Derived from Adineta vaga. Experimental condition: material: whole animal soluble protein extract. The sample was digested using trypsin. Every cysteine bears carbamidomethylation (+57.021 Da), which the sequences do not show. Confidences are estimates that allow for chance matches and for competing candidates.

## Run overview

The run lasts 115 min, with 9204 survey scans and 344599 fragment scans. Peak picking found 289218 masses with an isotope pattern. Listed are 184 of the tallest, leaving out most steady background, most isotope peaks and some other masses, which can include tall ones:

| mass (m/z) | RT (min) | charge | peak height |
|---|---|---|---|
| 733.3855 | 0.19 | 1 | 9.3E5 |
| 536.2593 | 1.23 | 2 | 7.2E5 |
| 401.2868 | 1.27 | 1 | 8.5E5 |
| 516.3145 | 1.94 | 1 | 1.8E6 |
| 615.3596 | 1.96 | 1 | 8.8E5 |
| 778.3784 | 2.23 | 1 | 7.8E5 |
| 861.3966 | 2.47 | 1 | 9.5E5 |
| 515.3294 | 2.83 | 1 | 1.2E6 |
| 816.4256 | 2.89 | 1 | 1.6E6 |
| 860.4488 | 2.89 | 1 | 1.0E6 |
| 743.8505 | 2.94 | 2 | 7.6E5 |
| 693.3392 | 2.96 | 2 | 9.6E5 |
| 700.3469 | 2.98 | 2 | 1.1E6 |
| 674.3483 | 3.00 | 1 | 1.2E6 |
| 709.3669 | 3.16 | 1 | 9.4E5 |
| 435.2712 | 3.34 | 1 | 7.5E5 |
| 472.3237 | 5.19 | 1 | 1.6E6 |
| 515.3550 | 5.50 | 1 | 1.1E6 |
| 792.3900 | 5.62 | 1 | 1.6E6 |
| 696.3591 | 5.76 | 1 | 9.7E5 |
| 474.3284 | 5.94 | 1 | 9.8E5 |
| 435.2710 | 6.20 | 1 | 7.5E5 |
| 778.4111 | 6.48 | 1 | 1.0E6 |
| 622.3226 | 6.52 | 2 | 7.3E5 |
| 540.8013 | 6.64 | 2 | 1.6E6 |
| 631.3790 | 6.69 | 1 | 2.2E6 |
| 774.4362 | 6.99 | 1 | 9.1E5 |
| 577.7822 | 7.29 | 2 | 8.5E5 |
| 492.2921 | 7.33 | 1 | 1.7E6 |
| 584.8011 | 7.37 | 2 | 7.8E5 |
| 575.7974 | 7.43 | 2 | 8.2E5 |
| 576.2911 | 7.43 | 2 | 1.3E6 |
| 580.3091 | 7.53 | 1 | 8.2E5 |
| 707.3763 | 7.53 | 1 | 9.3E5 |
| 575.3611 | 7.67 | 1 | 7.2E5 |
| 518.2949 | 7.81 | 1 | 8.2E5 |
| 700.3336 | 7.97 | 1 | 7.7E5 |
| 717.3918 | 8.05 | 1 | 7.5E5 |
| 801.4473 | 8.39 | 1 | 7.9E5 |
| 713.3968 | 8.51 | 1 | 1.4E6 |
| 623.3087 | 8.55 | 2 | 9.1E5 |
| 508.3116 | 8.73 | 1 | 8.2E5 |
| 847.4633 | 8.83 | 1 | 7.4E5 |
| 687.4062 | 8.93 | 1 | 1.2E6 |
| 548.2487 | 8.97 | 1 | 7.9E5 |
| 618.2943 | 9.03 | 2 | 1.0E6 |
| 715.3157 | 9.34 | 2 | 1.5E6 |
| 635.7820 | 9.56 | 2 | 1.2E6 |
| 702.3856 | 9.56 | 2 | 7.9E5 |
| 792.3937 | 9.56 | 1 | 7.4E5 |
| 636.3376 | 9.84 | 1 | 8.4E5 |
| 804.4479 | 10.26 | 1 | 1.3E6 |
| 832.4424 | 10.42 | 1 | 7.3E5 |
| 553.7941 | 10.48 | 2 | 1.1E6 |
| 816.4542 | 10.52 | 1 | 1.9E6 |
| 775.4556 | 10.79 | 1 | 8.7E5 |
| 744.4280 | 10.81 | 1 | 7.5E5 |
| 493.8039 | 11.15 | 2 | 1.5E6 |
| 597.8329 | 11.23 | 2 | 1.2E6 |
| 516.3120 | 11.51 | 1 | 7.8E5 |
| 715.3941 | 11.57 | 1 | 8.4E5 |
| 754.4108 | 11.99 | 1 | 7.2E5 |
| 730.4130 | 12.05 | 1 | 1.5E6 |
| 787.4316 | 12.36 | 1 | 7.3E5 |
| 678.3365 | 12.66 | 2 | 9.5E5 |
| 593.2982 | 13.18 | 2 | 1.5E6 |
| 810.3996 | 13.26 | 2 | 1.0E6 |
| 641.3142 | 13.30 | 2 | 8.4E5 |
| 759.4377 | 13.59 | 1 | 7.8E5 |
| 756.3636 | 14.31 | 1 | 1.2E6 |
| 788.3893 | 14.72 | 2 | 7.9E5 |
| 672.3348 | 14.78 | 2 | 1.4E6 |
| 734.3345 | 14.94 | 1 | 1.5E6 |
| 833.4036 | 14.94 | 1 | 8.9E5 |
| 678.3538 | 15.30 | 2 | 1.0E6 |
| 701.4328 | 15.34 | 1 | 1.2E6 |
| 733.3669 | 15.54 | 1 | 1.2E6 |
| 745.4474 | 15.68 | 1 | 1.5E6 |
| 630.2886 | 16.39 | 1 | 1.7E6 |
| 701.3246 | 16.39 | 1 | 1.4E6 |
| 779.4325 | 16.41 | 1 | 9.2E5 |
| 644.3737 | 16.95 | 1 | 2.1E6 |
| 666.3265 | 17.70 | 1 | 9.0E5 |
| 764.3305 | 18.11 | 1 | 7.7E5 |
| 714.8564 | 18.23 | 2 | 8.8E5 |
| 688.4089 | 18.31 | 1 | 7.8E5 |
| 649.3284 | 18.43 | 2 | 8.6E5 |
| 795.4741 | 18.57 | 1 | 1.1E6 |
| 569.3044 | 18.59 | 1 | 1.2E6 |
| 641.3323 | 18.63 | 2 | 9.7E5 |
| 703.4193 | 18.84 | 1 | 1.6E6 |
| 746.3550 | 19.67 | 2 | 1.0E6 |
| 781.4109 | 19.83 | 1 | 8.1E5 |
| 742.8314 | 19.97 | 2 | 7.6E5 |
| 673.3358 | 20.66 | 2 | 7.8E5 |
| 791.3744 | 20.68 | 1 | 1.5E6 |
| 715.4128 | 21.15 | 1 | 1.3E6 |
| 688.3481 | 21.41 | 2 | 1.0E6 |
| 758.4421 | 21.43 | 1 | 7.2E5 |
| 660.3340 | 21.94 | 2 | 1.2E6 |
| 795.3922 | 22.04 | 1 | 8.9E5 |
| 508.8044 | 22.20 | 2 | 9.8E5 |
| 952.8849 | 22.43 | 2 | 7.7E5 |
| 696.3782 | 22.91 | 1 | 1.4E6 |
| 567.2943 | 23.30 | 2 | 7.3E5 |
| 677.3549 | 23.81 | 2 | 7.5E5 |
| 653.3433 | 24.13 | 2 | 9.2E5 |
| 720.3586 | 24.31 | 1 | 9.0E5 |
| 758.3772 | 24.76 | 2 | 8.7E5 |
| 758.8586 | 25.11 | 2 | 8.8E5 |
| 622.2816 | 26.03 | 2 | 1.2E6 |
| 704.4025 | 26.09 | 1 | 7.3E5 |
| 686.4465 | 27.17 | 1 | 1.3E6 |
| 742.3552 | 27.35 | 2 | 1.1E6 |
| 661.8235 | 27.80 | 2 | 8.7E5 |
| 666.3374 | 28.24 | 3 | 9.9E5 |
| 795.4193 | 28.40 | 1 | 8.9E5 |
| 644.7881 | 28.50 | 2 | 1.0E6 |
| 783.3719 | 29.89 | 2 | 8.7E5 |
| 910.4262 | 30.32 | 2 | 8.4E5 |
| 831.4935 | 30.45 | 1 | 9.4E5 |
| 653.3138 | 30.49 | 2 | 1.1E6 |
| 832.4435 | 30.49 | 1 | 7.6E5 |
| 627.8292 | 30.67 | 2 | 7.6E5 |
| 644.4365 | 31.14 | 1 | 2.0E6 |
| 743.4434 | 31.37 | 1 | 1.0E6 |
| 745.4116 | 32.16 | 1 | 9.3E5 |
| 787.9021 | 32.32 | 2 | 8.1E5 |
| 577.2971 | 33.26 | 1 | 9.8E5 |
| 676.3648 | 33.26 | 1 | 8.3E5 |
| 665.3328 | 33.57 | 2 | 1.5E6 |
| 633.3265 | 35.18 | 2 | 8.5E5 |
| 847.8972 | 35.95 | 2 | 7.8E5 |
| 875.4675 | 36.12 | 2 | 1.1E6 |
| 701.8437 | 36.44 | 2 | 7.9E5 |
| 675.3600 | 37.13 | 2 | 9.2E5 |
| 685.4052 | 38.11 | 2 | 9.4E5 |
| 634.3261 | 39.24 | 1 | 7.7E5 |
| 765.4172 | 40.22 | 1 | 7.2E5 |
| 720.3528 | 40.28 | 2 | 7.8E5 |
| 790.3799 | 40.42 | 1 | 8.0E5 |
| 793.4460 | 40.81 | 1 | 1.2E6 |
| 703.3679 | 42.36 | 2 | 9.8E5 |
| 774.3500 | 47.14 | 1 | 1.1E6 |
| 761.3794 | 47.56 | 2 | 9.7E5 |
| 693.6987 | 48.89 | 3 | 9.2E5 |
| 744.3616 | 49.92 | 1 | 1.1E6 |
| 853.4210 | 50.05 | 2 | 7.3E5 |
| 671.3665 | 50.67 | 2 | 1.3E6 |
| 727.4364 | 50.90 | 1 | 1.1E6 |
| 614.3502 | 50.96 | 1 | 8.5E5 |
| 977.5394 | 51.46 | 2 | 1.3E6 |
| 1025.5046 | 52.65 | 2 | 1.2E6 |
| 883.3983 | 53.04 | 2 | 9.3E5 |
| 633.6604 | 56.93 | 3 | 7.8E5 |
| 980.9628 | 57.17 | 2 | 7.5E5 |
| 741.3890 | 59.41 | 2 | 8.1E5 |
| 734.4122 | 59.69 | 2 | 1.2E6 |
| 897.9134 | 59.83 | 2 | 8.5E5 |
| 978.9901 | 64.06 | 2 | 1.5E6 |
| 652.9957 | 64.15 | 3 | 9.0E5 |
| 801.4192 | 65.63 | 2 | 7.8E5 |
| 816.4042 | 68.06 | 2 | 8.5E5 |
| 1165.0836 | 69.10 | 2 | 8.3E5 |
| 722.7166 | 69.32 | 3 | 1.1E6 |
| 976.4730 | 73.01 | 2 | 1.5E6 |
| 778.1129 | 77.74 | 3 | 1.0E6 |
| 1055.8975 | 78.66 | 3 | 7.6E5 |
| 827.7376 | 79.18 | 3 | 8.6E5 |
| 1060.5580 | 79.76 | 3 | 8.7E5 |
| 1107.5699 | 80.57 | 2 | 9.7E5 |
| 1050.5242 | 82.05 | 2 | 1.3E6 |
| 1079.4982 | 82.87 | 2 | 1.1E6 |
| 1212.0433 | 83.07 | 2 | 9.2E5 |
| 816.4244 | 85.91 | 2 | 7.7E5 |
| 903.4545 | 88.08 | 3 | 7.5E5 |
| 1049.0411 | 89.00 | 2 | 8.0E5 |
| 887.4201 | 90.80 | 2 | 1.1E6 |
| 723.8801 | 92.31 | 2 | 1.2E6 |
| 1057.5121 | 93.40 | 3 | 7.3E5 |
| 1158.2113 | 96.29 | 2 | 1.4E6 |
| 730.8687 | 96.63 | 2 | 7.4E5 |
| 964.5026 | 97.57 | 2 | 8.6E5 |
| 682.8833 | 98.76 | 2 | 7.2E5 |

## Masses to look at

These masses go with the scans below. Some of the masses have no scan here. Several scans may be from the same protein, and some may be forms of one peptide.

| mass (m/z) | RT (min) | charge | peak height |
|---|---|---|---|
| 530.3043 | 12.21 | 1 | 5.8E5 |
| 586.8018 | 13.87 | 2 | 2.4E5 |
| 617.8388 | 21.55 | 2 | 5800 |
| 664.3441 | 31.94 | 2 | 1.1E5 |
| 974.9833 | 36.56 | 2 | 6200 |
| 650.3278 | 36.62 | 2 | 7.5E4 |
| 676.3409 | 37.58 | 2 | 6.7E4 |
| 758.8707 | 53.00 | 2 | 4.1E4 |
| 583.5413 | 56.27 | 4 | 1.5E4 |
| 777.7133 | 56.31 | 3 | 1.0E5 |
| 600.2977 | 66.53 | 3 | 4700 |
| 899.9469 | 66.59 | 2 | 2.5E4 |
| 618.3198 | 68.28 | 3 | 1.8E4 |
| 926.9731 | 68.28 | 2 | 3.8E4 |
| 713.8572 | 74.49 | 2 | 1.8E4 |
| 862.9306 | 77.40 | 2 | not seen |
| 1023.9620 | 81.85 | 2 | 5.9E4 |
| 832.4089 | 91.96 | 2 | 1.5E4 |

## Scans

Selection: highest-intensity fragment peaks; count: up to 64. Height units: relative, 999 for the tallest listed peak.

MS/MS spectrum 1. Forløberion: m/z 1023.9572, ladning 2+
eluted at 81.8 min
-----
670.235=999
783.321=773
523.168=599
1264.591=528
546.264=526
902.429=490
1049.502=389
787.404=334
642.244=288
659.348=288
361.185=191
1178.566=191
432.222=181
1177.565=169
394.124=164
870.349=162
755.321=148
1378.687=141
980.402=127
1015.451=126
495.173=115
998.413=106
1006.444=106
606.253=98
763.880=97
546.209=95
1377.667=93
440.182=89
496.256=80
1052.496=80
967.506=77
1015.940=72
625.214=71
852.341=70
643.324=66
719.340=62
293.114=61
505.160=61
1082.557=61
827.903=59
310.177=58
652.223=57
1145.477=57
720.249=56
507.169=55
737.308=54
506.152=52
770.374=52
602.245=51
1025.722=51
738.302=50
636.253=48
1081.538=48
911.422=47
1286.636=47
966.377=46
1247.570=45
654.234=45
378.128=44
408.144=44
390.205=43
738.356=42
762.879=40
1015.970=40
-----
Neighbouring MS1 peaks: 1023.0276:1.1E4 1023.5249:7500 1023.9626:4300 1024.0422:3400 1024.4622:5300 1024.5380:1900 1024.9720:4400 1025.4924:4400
What each peak is:
361.185 → y3 +EGR
432.222 → y4 +A
546.264 → y5 +N
659.348 → y6 +L
787.404 → y7 +Q
902.429 → y8 +D
1049.502 → y9 +F
1177.565 → y10 +Q
1264.591 → y11 +S
1377.667 → y12 +I
762.879 → y13++ +F
394.124 → b3 +DDY
523.168 → b4 +E
670.235 → b5 +F
783.321 → b6 +I
870.349 → b7 +S
998.413 → b8 +Q
1145.477 → b9 +F
770.374 → y7-NH3
1247.570 → y11-NH3
505.160 → b4-H2O
652.223 → b5-H2O
852.341 → b7-H2O
980.402 → b8-H2O
495.173 → a4
642.244 → a5
755.321 → a6
1015.451 → prec-NH3++
293.114 → internal YE
390.205 → internal EFI
440.182 → internal YEF
1178.566 → y10 iso1
Match: DDYEFISQFDQLNAEGR - confident, 99%

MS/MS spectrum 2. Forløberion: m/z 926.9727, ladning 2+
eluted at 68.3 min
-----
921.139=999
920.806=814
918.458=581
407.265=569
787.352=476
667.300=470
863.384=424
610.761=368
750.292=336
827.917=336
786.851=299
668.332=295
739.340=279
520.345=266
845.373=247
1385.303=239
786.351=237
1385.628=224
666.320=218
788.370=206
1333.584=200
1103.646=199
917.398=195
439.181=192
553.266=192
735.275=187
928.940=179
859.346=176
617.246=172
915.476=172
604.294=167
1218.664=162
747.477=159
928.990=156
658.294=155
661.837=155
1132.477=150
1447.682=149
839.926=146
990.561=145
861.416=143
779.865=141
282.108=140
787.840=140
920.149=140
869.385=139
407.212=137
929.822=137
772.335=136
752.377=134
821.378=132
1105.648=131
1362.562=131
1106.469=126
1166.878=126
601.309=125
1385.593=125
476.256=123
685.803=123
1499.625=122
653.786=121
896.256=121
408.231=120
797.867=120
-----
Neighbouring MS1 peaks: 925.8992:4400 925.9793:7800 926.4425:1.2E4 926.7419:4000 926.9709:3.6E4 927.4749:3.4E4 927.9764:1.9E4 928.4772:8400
What each peak is:
407.265 → y3 +FIK
520.345 → y4 +I
747.477 → y6 +NI
990.561 → y8 +NE
1103.646 → y9 +I
1218.664 → y10 +D
750.292 → b6
863.384 → b7 +I
1106.469 → b9 +NE
610.761 → b10++ +N
1333.584 → b11 +I
667.300 → b11++
617.246 → b5-H2O
845.373 → b7-H2O
658.294 → b11-H2O++
788.370 → b13-H2O++
918.458 → prec-NH3++
Match: KFD(+14.02)DDDINENIIFIK - doubtful, 25% or KFDD(+14.02)DDINENIIFIK - doubtful, 25% or KFDDD(+14.02)DINENIIFIK - doubtful, 25% or K(+14.02)FDDDDINENIIFIK - doubtful, 5%

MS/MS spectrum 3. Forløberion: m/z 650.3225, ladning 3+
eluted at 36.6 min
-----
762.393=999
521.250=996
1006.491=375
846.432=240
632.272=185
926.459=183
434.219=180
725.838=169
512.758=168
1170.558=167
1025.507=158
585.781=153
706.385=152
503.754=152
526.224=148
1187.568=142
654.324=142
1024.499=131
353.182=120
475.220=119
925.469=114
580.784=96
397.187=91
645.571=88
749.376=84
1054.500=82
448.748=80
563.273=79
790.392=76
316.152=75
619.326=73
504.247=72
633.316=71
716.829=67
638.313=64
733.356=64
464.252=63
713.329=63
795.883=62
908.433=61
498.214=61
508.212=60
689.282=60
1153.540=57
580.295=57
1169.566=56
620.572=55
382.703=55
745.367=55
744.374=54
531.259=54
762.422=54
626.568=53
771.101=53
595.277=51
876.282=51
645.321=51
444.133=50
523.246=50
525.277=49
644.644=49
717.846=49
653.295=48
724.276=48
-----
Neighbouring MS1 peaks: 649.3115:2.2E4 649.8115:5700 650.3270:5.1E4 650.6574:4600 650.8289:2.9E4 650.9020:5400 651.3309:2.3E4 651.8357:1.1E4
What each peak is:
434.219 → y3 +VCR
521.250 → y4 +S
762.393 → y6 +LQ
1054.500 → y8 +EY
725.838 → y12++
846.432 → y14++ +LK
1024.499 → b9
512.758 → b9++
1187.568 → b10 +Y
316.152 → y5-H2O++
745.367 → y6-NH3
908.433 → y7-NH3
716.829 → y12-H2O++
353.182 → b3-H2O
706.385 → b6-H2O
382.703 → b7-NH3++
1006.491 → b9-H2O
503.754 → b9-H2O++
504.247 → b9-NH3++
1169.566 → b10-H2O
585.781 → b10-NH3++
749.376 → b13-H2O++
644.644 → prec-NH3+++
526.224 → internal PQGNE
1025.507 → b9 iso1
Match: EQLKPQGNEYLQSVCR - fairly confident, 90%

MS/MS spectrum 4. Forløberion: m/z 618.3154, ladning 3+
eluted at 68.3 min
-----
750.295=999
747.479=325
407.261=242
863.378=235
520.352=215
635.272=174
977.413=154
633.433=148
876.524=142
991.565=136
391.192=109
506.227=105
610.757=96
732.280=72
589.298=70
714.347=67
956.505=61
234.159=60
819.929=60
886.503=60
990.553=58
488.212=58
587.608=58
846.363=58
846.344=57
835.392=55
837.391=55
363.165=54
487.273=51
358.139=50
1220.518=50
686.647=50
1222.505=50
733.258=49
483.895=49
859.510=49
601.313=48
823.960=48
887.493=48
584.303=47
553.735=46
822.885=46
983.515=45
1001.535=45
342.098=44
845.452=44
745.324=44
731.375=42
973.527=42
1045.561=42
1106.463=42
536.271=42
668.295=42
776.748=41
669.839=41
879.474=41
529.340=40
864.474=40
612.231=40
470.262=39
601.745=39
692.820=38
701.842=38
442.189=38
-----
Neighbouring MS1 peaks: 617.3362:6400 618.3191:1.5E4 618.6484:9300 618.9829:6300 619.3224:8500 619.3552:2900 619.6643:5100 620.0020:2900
What each peak is: none made
Match: no reliable match

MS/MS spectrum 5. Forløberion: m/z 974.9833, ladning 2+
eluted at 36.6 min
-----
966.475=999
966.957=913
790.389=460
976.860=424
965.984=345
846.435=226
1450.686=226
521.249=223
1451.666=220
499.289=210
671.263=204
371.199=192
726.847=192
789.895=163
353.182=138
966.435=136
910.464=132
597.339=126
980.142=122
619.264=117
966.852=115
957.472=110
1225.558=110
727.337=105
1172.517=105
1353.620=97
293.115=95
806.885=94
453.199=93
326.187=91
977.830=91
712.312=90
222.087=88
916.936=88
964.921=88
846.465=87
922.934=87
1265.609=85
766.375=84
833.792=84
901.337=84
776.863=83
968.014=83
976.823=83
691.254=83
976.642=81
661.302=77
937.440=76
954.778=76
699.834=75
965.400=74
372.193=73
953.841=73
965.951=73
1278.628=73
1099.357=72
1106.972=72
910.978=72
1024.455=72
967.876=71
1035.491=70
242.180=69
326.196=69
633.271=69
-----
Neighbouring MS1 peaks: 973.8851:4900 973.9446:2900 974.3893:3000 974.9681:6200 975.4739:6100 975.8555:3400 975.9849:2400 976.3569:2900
What each peak is:
521.249 → y4
1225.558 → y10
1353.620 → y11 +Q
1450.686 → y12 +P
789.895 → y13++ +K
846.435 → y14++ +L
910.464 → y15++ +Q
371.199 → b3 +EQL
499.289 → b4 +K
353.182 → b3-H2O
965.984 → prec-H2O++
966.475 → prec-NH3++
Match: EQLKPQGNEYLQSVCR - fairly confident, 90%

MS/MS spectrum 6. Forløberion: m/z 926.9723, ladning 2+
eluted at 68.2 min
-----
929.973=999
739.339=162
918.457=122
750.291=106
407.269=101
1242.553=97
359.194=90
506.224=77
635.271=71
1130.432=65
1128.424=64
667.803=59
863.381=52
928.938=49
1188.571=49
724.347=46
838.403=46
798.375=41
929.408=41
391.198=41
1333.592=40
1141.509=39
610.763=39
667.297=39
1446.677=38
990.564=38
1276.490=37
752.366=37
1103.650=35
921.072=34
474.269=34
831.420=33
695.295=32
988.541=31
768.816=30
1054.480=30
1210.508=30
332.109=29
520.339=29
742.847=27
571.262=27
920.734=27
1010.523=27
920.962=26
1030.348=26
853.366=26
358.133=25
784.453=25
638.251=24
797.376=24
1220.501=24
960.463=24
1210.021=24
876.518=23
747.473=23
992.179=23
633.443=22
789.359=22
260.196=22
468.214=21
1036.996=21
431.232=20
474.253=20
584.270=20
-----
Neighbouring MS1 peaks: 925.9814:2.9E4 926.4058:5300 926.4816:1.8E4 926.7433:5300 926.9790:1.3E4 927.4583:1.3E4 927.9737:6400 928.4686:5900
What each peak is: none made
Match: no peptide assigned

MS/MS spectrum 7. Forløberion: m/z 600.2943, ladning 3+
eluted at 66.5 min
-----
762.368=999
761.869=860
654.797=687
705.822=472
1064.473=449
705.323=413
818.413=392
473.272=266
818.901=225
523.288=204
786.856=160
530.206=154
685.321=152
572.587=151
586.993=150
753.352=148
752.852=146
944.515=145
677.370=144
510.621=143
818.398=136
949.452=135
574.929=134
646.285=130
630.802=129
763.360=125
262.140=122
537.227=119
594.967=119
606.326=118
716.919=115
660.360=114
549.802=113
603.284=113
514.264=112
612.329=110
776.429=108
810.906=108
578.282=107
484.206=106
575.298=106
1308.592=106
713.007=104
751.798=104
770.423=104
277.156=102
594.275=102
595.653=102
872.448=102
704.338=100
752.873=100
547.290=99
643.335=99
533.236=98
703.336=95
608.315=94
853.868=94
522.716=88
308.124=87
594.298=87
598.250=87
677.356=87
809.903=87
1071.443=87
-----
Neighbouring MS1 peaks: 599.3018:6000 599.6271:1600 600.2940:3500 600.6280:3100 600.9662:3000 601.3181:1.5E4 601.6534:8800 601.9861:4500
What each peak is:
262.140 → y2 +DK
547.290 → y4 +RE
660.360 → y5 +L
949.452 → y7 +EC
1064.473 → y8 +D
598.250 → y9++ +M
1308.592 → y10 +L
654.797 → y10++
705.323 → y11++ +T
761.869 → y12++ +L
818.413 → y13++ +L
277.156 → b2 +YL
643.335 → y5-NH3
646.285 → y10-NH3++
752.852 → y12-H2O++
753.352 → y12-NH3++
809.903 → y13-NH3++
473.272 → b4-H2O
594.298 → prec-H2O+++
514.264 → internal LRED
705.822 → y11++ iso1
762.368 → y12++ iso1
Match: YLLTLMDECLREDK - confident, 99%

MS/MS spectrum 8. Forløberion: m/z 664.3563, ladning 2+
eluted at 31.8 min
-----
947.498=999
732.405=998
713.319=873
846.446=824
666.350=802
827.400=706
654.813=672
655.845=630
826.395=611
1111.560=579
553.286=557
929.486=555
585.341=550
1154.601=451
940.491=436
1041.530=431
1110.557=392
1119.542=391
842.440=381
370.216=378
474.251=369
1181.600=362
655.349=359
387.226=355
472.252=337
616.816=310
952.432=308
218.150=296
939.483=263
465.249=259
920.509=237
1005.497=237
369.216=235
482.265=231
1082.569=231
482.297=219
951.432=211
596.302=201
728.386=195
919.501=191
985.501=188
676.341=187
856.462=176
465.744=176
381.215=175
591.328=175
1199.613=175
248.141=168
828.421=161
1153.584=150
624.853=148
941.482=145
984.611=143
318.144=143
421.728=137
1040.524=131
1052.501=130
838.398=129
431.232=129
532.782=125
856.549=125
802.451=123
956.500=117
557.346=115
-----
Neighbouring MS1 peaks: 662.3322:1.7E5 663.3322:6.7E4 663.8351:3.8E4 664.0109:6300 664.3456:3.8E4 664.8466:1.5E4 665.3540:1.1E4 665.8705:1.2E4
What each peak is:
218.150 → y2 +AK
381.215 → y3 +Y
482.265 → y4 +T
596.302 → y5 +N
856.462 → y7 +IF
985.501 → y8 +E
472.252 → b4
585.341 → b5 +I
732.405 → b6 +F
846.446 → b7 +N
947.498 → b8 +T
474.251 → b8++
1110.557 → b9 +Y
1181.600 → b10 +A
929.486 → b8-H2O
465.249 → b8-H2O++
465.744 → b8-NH3++
557.346 → a5
919.501 → a8
1082.569 → a9
655.349 → prec-H2O++
655.845 → prec-NH3++
Match: SRVEIFNTYAK - confident, 99%

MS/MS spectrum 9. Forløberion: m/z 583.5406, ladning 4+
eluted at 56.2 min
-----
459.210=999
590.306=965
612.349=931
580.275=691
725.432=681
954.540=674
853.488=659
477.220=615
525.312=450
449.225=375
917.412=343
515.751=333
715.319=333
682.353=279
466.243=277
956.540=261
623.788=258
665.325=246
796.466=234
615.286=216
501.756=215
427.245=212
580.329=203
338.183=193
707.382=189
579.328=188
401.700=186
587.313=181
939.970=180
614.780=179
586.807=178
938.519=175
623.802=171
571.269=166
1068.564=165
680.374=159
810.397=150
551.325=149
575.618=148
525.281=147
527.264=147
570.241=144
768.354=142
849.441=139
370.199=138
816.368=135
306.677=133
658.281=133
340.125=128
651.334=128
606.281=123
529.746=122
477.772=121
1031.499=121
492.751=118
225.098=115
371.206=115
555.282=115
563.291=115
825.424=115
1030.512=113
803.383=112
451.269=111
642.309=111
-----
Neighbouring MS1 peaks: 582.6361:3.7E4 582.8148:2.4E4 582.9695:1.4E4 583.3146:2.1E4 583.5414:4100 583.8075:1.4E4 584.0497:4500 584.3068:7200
What each peak is:
525.312 → y4
612.349 → y5 +S
306.677 → y5++
725.432 → y6 +I
796.466 → y7 +A
853.488 → y8 +G
427.245 → y8++
954.540 → y9 +T
477.772 → y9++
586.807 → y11++ +SM
651.334 → y12++ +E
477.220 → b4
590.306 → b5 +L
401.700 → b7++ +PD
917.412 → b8 +D
459.210 → b8++
1030.512 → b9 +L
515.751 → b9++
580.275 → b10++ +E
623.788 → b11++ +S
768.354 → b14++ +MTG
1068.564 → y10-NH3
571.269 → b10-H2O++
614.780 → b11-H2O++
449.225 → a4
225.098 → internal SH
338.183 → internal ISH
451.269 → internal ISHL
466.243 → internal SHLQ
570.241 → internal PDDLE
587.313 → y11++ iso1
615.286 → b11-H2O++ iso1
Match: TTHHLPDDLESMTGAISHLQK - confident, 99%

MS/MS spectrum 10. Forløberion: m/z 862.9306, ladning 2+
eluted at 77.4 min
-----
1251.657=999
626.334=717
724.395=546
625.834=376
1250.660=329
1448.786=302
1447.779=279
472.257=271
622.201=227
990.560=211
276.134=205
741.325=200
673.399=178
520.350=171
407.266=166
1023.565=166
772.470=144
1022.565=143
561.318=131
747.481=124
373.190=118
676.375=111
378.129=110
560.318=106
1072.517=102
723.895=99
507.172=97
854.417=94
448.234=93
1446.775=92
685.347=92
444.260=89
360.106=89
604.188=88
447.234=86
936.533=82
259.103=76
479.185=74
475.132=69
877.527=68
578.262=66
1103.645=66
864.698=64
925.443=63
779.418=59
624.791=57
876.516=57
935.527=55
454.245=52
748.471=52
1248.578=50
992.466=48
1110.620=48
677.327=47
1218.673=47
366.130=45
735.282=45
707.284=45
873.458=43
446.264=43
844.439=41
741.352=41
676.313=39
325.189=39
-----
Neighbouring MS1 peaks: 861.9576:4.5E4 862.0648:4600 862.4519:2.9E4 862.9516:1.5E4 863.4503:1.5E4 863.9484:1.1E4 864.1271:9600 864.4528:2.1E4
What each peak is: none made
Match: unassigned

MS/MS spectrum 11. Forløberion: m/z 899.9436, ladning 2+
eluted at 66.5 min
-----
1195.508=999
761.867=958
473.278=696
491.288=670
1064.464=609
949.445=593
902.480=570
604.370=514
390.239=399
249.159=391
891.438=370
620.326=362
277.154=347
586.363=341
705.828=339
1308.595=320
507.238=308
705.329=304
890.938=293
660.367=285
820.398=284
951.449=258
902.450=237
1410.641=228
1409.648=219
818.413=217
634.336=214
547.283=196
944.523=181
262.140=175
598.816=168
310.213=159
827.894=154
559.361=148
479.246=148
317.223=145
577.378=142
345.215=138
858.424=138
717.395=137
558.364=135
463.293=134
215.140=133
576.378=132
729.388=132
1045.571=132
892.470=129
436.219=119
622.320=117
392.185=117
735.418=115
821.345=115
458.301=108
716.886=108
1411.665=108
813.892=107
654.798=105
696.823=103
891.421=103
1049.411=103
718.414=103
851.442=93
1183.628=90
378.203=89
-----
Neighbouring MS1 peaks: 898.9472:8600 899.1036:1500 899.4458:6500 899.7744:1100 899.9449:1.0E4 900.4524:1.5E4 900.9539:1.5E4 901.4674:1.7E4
Same neutral mass as scan 7, at another charge and at about the same time. Recurring here: scan 7's y5, y7, y8, y10, y10++, y11++, y12++ and y13++.
What each peak is:
262.140 → y2 +DK
547.283 → y4 +RE
660.367 → y5 +L
820.398 → y6 +C
949.445 → y7 +E
1064.464 → y8 +D
1195.508 → y9 +M
1308.595 → y10 +L
654.798 → y10++
1409.648 → y11 +T
705.329 → y11++
761.867 → y12++ +L
818.413 → y13++ +L
277.154 → b2 +YL
390.239 → b3 +L
491.288 → b4 +T
604.370 → b5 +L
735.418 → b6 +M
473.278 → b4-H2O
586.363 → b5-H2O
717.395 → b6-H2O
249.159 → a2
463.293 → a4
576.378 → a5
890.938 → prec-H2O++
891.421 → prec-NH3++
215.140 → internal LT
705.828 → y11++ iso1
891.438 → prec-H2O++ iso1
1410.641 → y11 iso1
Match: YLLTLMDECLREDK - confident, 99%

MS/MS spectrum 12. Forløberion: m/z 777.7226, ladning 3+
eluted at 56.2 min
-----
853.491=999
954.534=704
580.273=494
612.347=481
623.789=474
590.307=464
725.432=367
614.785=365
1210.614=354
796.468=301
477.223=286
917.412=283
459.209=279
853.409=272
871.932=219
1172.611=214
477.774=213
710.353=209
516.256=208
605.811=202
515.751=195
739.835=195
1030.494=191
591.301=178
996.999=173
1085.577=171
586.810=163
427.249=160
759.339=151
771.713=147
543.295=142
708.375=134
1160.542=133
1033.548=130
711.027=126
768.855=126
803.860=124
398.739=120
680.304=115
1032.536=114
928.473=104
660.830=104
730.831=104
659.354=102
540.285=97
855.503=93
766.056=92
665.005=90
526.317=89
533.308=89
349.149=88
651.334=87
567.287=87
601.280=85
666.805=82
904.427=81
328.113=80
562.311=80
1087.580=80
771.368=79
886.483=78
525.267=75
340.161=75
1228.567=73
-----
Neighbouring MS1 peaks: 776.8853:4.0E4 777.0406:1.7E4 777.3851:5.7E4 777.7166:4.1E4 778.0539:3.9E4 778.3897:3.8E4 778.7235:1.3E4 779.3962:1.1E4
Same neutral mass as scan 9, in a different charge state and at about the same time. Shared peaks include scan 9's y6, y7, y8, y8++, y9, y9++, y11++ and y12++.
What each peak is:
612.347 → y5
725.432 → y6 +I
796.468 → y7 +A
398.739 → y7++
853.491 → y8 +G
427.249 → y8++
954.534 → y9 +T
477.774 → y9++
1085.577 → y10 +M
543.295 → y10++
1172.611 → y11 +S
586.810 → y11++
651.334 → y12++ +E
710.353 → y19+++
340.161 → b3 +TTH
477.223 → b4 +H
590.307 → b5 +L
917.412 → b8 +PDD
459.209 → b8++
1030.494 → b9 +L
515.751 → b9++
580.273 → b10++ +E
623.789 → b11++ +S
739.835 → b13++ +MT
803.860 → b15++ +GA
1228.567 → b11-H2O
614.785 → b11-H2O++
680.304 → b12-H2O++
730.831 → b13-H2O++
759.339 → b14-H2O++
562.311 → a5
771.713 → prec-H2O+++
328.113 → internal PDD
516.256 → b9++ iso1
Match: TTHHLPDDLESMTGAISHLQK - confident, 99%

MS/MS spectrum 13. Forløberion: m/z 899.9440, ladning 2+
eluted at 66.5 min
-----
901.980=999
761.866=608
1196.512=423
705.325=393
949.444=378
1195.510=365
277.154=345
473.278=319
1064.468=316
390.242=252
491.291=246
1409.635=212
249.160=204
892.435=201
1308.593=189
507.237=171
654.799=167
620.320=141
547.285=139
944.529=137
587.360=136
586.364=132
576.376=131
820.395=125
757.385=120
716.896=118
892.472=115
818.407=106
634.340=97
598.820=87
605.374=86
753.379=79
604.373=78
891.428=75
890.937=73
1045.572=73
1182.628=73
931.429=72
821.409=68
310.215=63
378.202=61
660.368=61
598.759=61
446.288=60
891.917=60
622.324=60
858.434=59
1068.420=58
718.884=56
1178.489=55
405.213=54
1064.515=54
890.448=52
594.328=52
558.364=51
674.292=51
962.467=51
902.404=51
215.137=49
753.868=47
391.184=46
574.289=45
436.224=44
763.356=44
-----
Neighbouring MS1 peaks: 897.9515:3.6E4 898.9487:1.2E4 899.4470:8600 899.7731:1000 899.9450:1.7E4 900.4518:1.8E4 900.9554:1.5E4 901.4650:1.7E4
The same precursor as scan 11 and at about the same time. The peaks in common include scan 11's y8, y9, y10, y10++, y11, y11++, y12++ and y13++.
What each peak is:
391.184 → y3 +EDK
547.285 → y4 +R
660.368 → y5 +L
820.395 → y6 +C
949.444 → y7 +E
1064.468 → y8 +D
1195.510 → y9 +M
1308.593 → y10 +L
654.799 → y10++
1409.635 → y11 +T
705.325 → y11++
761.866 → y12++ +L
818.407 → y13++ +L
277.154 → b2 +YL
390.242 → b3 +L
491.291 → b4 +T
604.373 → b5 +L
931.429 → y7-H2O
1178.489 → y9-NH3
473.278 → b4-H2O
586.364 → b5-H2O
249.160 → a2
576.376 → a5
890.937 → prec-H2O++
891.428 → prec-NH3++
215.137 → internal LT
1196.512 → y9 iso1
Match: YLLTLMDECLREDK - confident, 99%

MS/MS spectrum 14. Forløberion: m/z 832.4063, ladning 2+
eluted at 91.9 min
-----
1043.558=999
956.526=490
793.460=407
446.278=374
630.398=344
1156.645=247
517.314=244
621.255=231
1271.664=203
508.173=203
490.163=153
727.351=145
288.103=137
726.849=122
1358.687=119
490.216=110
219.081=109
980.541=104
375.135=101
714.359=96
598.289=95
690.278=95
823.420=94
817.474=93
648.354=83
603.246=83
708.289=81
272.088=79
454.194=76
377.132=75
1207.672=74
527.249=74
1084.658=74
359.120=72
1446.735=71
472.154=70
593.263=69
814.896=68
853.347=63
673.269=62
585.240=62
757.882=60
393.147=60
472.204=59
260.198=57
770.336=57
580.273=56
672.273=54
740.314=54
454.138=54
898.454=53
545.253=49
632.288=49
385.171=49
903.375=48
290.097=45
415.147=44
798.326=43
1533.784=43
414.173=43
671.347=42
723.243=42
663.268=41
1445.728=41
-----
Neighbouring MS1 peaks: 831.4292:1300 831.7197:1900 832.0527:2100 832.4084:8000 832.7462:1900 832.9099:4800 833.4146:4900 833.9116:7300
What each peak is:
260.198 → y2 +LK
446.278 → y3 +W
517.314 → y4 +A
630.398 → y5 +L
793.460 → y6 +Y
956.526 → y7 +Y
1043.558 → y8 +S
1156.645 → y9 +L
1271.664 → y10 +D
1358.687 → y11 +S
1445.728 → y12 +S
219.081 → b2 +MS
393.147 → b4 +SS
508.173 → b5 +D
621.255 → b6 +L
708.289 → b7 +S
671.347 → y11-NH3++
714.359 → y12-H2O++
757.882 → y13-H2O++
288.103 → b3-H2O
375.135 → b4-H2O
490.163 → b5-H2O
603.246 → b6-H2O
690.278 → b7-H2O
853.347 → b8-H2O
593.263 → a6
272.088 → internal SSD-H2O
290.097 → internal SSD
377.132 → internal SSSD
527.249 → internal LSYY
1446.735 → y12 iso1
Match: MSSSDLSYYLAWLK - confident, 99%

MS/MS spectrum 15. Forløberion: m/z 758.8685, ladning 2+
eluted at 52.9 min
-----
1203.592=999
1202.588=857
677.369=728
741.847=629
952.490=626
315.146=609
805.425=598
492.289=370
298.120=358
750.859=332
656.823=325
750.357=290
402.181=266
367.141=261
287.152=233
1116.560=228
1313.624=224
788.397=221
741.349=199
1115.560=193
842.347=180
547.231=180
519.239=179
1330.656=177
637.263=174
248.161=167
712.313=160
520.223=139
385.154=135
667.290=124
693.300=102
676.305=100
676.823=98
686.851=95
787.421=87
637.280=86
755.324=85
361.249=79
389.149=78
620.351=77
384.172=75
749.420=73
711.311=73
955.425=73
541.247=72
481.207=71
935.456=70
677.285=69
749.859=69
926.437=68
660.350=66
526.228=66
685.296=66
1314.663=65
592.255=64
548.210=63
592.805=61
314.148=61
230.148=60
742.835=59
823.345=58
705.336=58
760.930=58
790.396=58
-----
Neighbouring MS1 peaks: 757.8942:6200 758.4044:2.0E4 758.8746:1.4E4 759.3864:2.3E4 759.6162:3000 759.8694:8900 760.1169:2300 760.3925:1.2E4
What each peak is:
248.161 → y2 +TK
361.249 → y3 +I
492.289 → y4 +M
620.351 → y5 +Q
677.369 → y6 +G
805.425 → y7 +Q
952.490 → y8 +F
1115.560 → y9 +Y
1202.588 → y10 +S
1330.656 → y11 +Q
315.146 → b2 +WQ
402.181 → b3 +S
712.313 → b5 +YF
230.148 → y2-H2O
660.350 → y6-NH3
787.421 → y7-H2O
788.397 → y7-NH3
935.456 → y8-NH3
592.805 → y10-H2O++
1313.624 → y11-NH3
656.823 → y11-H2O++
298.120 → b2-NH3
384.172 → b3-H2O
385.154 → b3-NH3
547.231 → b4-H2O
548.210 → b4-NH3
823.345 → b6-NH3
287.152 → a2
749.859 → prec-H2O++
750.357 → prec-NH3++
314.148 → internal QGQ
750.859 → prec-NH3++ iso1
1116.560 → y9 iso1
1203.592 → y10 iso1
Match: WQSYFQGQMITK - confident, 99%

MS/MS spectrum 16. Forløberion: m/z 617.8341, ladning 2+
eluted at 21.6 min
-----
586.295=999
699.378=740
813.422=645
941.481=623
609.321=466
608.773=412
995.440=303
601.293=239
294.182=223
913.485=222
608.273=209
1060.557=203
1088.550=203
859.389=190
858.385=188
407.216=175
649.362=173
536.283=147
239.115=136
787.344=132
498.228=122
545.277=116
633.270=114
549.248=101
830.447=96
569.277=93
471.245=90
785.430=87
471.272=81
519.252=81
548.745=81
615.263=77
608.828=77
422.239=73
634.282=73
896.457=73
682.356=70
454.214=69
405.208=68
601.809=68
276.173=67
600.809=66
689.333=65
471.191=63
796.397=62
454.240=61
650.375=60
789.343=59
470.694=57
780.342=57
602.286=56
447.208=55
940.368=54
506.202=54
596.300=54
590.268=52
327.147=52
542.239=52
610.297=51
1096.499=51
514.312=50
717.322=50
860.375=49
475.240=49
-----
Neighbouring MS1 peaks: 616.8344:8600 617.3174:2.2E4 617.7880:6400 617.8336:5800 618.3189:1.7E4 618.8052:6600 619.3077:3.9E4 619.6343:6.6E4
What each peak is:
294.182 → y2 +FK
422.239 → y3 +Q
536.283 → y4 +N
649.362 → y5 +I
471.272 → b4
586.295 → b5 +D
699.378 → b6 +I
813.422 → b7 +N
407.216 → b7++
941.481 → b8 +Q
471.245 → b8++
1088.550 → b9 +F
276.173 → y2-H2O
519.252 → y4-NH3
454.240 → b4-NH3
682.356 → b6-NH3
796.397 → b7-NH3
785.430 → a7
913.485 → a8
1060.557 → a9
608.828 → prec-H2O++
609.321 → prec-NH3++
Match: RLSNDINQFK - confident, 99%

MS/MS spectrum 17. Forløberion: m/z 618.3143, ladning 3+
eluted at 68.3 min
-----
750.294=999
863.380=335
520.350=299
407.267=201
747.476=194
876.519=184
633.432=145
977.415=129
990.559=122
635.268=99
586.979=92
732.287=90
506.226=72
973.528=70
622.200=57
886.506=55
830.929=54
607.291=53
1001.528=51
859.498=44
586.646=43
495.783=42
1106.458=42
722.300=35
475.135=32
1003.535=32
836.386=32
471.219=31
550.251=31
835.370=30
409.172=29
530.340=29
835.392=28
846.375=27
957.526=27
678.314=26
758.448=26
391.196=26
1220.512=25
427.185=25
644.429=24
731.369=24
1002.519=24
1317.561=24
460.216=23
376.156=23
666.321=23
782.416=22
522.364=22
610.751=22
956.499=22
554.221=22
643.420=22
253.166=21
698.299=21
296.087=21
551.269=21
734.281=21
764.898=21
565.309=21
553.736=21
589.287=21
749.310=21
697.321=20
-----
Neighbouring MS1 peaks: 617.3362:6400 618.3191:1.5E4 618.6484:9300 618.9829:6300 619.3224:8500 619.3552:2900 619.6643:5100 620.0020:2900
What each peak is: none made
Match: no reliable match

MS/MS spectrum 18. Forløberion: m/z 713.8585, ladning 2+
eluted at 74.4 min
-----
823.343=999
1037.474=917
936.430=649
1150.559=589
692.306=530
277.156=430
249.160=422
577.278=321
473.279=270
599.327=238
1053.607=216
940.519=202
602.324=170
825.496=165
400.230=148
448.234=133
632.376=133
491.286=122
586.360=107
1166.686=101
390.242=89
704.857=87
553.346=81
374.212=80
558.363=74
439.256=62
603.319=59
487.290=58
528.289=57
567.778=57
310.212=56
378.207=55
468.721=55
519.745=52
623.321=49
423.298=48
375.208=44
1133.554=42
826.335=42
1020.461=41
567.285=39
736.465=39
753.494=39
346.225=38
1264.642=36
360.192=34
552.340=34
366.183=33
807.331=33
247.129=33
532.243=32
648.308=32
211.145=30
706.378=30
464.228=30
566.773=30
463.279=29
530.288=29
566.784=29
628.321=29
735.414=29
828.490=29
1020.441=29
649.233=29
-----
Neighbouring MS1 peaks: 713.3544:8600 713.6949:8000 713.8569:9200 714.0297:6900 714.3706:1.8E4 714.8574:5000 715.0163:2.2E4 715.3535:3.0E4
Relative to scan 7, this peptide measures about 372.16 Da lighter. Shared peaks include that scan's b2. Moved by the same mass, divided by the ion's charge: scan 7's y8 to 692.306 (y5 here), y10 to 936.430 (y7 here), y10++ to 468.721 (y7++ here).
What each peak is:
448.234 → y3 +CLR
577.278 → y4 +E
692.306 → y5 +D
823.343 → y6 +M
936.430 → y7 +L
468.721 → y7++
1037.474 → y8 +T
1150.559 → y9 +L
277.156 → b2 +YL
390.242 → b3 +L
491.286 → b4 +T
735.414 → b6 +LM
1020.441 → y8-NH3
1133.554 → y9-NH3
566.773 → y9-H2O++
623.321 → y10-H2O++
473.279 → b4-H2O
586.360 → b5-H2O
249.160 → a2
704.857 → prec-H2O++
Match: YLLTLMDECLR - confident, 99%

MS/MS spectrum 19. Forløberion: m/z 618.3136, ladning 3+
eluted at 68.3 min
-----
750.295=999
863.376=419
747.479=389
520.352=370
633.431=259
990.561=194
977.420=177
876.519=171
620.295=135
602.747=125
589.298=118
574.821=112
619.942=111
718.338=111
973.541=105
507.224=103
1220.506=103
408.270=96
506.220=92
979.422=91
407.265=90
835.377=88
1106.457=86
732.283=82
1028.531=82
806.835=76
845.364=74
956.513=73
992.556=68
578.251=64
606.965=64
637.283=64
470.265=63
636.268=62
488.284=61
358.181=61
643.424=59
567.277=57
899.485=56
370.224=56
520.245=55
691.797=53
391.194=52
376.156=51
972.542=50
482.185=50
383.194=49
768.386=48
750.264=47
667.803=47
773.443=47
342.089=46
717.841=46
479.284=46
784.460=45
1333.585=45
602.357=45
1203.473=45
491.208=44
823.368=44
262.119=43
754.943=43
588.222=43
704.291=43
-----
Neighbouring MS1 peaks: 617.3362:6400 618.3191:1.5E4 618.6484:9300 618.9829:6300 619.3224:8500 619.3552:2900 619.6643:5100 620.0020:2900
What each peak is: none made
Match: no reliable match

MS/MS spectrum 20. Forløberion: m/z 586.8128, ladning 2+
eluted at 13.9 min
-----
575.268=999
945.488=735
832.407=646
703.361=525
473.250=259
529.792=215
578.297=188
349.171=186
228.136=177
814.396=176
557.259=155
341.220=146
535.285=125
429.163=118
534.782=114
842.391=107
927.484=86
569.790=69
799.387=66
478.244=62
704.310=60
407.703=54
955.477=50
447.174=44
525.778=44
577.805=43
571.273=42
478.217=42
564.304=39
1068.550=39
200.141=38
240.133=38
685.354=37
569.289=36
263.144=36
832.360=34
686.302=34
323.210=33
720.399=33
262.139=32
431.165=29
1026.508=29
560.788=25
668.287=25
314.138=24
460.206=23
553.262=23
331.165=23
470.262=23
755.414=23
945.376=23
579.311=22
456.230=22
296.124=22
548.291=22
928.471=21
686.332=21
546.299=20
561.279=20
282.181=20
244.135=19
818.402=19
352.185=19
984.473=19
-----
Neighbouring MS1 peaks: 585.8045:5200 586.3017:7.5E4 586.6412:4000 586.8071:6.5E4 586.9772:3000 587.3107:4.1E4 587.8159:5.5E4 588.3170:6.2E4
What each peak is:
262.139 → y2 +DK
349.171 → y3 +S
478.217 → y4 +E
575.268 → y5 +P
703.361 → y6 +K
352.185 → y6++
832.407 → y7 +E
945.488 → y8 +L
473.250 → y8++
529.792 → y9++ +L
228.136 → b2 +NL
341.220 → b3 +L
470.262 → b4 +E
1026.508 → b9
331.165 → y3-H2O
460.206 → y4-H2O
557.259 → y5-H2O
685.354 → y6-H2O
686.332 → y6-NH3
814.396 → y7-H2O
407.703 → y7-H2O++
927.484 → y8-H2O
928.471 → y8-NH3
323.210 → b3-H2O
200.141 → a2
577.805 → prec-H2O++
578.297 → prec-NH3++
296.124 → internal PES-H2O
314.138 → internal PES
429.163 → internal PESD
Match: NLLEKPESDK - confident, 99%

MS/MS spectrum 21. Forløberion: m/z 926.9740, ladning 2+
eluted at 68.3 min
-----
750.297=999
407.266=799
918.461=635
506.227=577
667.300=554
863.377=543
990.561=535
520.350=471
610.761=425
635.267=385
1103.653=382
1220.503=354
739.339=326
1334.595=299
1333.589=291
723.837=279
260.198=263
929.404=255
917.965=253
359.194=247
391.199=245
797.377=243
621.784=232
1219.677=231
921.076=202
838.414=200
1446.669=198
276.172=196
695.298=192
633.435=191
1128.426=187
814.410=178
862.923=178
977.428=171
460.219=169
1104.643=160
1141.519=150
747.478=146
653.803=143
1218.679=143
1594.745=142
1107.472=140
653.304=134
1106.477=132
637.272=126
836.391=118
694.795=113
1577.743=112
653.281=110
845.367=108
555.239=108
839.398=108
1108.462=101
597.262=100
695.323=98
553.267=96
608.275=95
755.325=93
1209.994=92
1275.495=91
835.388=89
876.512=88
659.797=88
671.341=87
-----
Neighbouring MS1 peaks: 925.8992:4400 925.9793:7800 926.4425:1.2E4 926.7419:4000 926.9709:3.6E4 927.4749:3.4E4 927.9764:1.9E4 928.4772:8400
What each peak is: none made
Match: unidentified

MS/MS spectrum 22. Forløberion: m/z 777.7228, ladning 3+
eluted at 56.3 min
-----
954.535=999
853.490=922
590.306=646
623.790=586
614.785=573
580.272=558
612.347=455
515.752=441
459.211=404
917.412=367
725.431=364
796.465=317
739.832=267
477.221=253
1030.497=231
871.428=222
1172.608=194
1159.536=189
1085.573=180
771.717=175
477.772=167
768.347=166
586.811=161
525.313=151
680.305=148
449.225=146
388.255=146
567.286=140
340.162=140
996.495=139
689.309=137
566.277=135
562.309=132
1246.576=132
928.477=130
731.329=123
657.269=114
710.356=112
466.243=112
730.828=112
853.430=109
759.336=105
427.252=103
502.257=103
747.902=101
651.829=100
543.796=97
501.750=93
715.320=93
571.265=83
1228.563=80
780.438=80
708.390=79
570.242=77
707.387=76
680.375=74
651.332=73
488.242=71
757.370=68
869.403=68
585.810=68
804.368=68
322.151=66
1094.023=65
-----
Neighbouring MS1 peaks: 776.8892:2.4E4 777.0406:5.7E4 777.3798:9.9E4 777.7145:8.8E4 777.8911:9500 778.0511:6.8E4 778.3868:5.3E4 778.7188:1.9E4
Same precursor as scan 12 and at about the same time. Recurring here: that scan's y8++, y9, y9++, y10, y11, y11++, y12++ and y19+++.
What each peak is:
388.255 → y3 +LQK
525.313 → y4 +H
612.347 → y5 +S
725.431 → y6 +I
796.465 → y7 +A
853.490 → y8 +G
427.252 → y8++
954.535 → y9 +T
477.772 → y9++
1085.573 → y10 +M
1172.608 → y11 +S
586.811 → y11++
651.332 → y12++ +E
871.428 → y16++
996.495 → y18++ +HL
710.356 → y19+++ +H
340.162 → b3 +TTH
477.221 → b4 +H
590.306 → b5 +L
917.412 → b8 +PDD
459.211 → b8++
1030.497 → b9 +L
515.752 → b9++
1159.536 → b10 +E
580.272 → b10++
1246.576 → b11 +S
623.790 → b11++
689.309 → b12++ +M
739.832 → b13++ +T
768.347 → b14++ +G
322.151 → b3-H2O
571.265 → b10-H2O++
1228.563 → b11-H2O
614.785 → b11-H2O++
680.305 → b12-H2O++
730.828 → b13-H2O++
759.336 → b14-H2O++
449.225 → a4
562.309 → a5
771.717 → prec-H2O+++
466.243 → internal SHLQ
570.242 → internal PDDLE
657.269 → internal PDDLES
651.829 → y12++ iso1
731.329 → b13-H2O++ iso1
Match: TTHHLPDDLESMTGAISHLQK - confident, 99%

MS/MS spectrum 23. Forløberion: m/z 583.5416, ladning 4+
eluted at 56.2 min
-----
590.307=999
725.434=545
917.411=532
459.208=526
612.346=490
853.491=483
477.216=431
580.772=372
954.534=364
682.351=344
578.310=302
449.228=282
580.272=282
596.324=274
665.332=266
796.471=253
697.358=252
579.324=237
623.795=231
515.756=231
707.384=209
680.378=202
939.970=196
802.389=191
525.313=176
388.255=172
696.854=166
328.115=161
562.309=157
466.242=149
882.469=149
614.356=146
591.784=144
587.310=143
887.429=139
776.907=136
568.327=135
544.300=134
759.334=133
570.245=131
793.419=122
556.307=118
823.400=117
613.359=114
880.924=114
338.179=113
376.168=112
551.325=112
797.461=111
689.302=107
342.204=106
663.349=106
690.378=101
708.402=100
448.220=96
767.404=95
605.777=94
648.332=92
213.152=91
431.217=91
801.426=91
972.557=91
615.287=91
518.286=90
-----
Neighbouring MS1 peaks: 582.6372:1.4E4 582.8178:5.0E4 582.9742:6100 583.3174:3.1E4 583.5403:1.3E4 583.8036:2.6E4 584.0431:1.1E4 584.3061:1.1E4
The same precursor as scan 9 and at about the same time. Shared peaks include that scan's b10++, b11++, y4, y5, y6, y7, y8 and y9.
What each peak is:
388.255 → y3 +LQK
525.313 → y4 +H
612.346 → y5 +S
725.434 → y6 +I
796.471 → y7 +A
853.491 → y8 +G
954.534 → y9 +T
477.216 → b4
590.307 → b5 +L
802.389 → b7 +PD
917.411 → b8 +D
459.208 → b8++
515.756 → b9++ +L
580.272 → b10++ +E
623.795 → b11++ +S
689.302 → b12++ +M
708.402 → y6-NH3
759.334 → b14-H2O++
449.228 → a4
562.309 → a5
328.115 → internal PDD
466.242 → internal SHLQ
580.772 → b10++ iso1
Match: TTHHLPDDLESMTGAISHLQK - confident, 99%

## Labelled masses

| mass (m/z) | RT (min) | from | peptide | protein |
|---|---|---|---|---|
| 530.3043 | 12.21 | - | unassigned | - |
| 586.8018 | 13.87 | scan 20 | NLLEKPESDK | a variant or close relative of V-type proton ATPase subunit H (A0A814BI31) |
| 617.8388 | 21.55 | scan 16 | RLSNDINQFK | a variant or close relative of V-type proton ATPase subunit H (A0A814BI31) |
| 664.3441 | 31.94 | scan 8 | SRVEIFNTYAK | V-type proton ATPase subunit H (A0A814BI31) |
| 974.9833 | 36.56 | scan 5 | EQLKPQGNEYLQSVCR | V-type proton ATPase subunit H (A0A814BI31) |
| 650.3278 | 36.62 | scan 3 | EQLKPQGNEYLQSVCR | V-type proton ATPase subunit H (A0A814BI31) |
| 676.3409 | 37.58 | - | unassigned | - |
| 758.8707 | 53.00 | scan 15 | WQSYFQGQMITK | V-type proton ATPase subunit H (A0A814BI31) |
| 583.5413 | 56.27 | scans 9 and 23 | TTHHLPDDLESMTGAISHLQK | V-type proton ATPase subunit H (A0A814BI31) |
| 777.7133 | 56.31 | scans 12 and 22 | TTHHLPDDLESMTGAISHLQK | V-type proton ATPase subunit H (A0A814BI31) |
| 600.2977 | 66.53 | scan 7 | YLLTLMDECLREDK | V-type proton ATPase subunit H (A0A814BI31) |
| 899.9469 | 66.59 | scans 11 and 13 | YLLTLMDECLREDK | V-type proton ATPase subunit H (A0A814BI31) |
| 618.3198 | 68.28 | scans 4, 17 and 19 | unassigned | - |
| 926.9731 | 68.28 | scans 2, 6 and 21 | KFD(+14.02)DDDINENIIFIK (site uncertain) | a variant or close relative of V-type proton ATPase subunit H (A0A814BI31) |
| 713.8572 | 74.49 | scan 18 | YLLTLMDECLR | V-type proton ATPase subunit H (A0A814BI31) |
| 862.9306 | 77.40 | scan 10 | unassigned | - |
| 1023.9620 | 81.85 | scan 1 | DDYEFISQFDQLNAEGR | V-type proton ATPase subunit H (A0A814BI31) |
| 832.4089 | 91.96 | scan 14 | MSSSDLSYYLAWLK | V-type proton ATPase subunit H (A0A814BI31) |

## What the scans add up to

- Scans 1, 2, 3, 5, 7, 8, 9, 11, 12, 13, 14, 15, 16, 18, 20, 22 and 23: 11 peptides of V-type proton ATPase subunit H (EDS130_LOCUS11174, A0A814BI31, Adineta ricciae) or of its close relatives.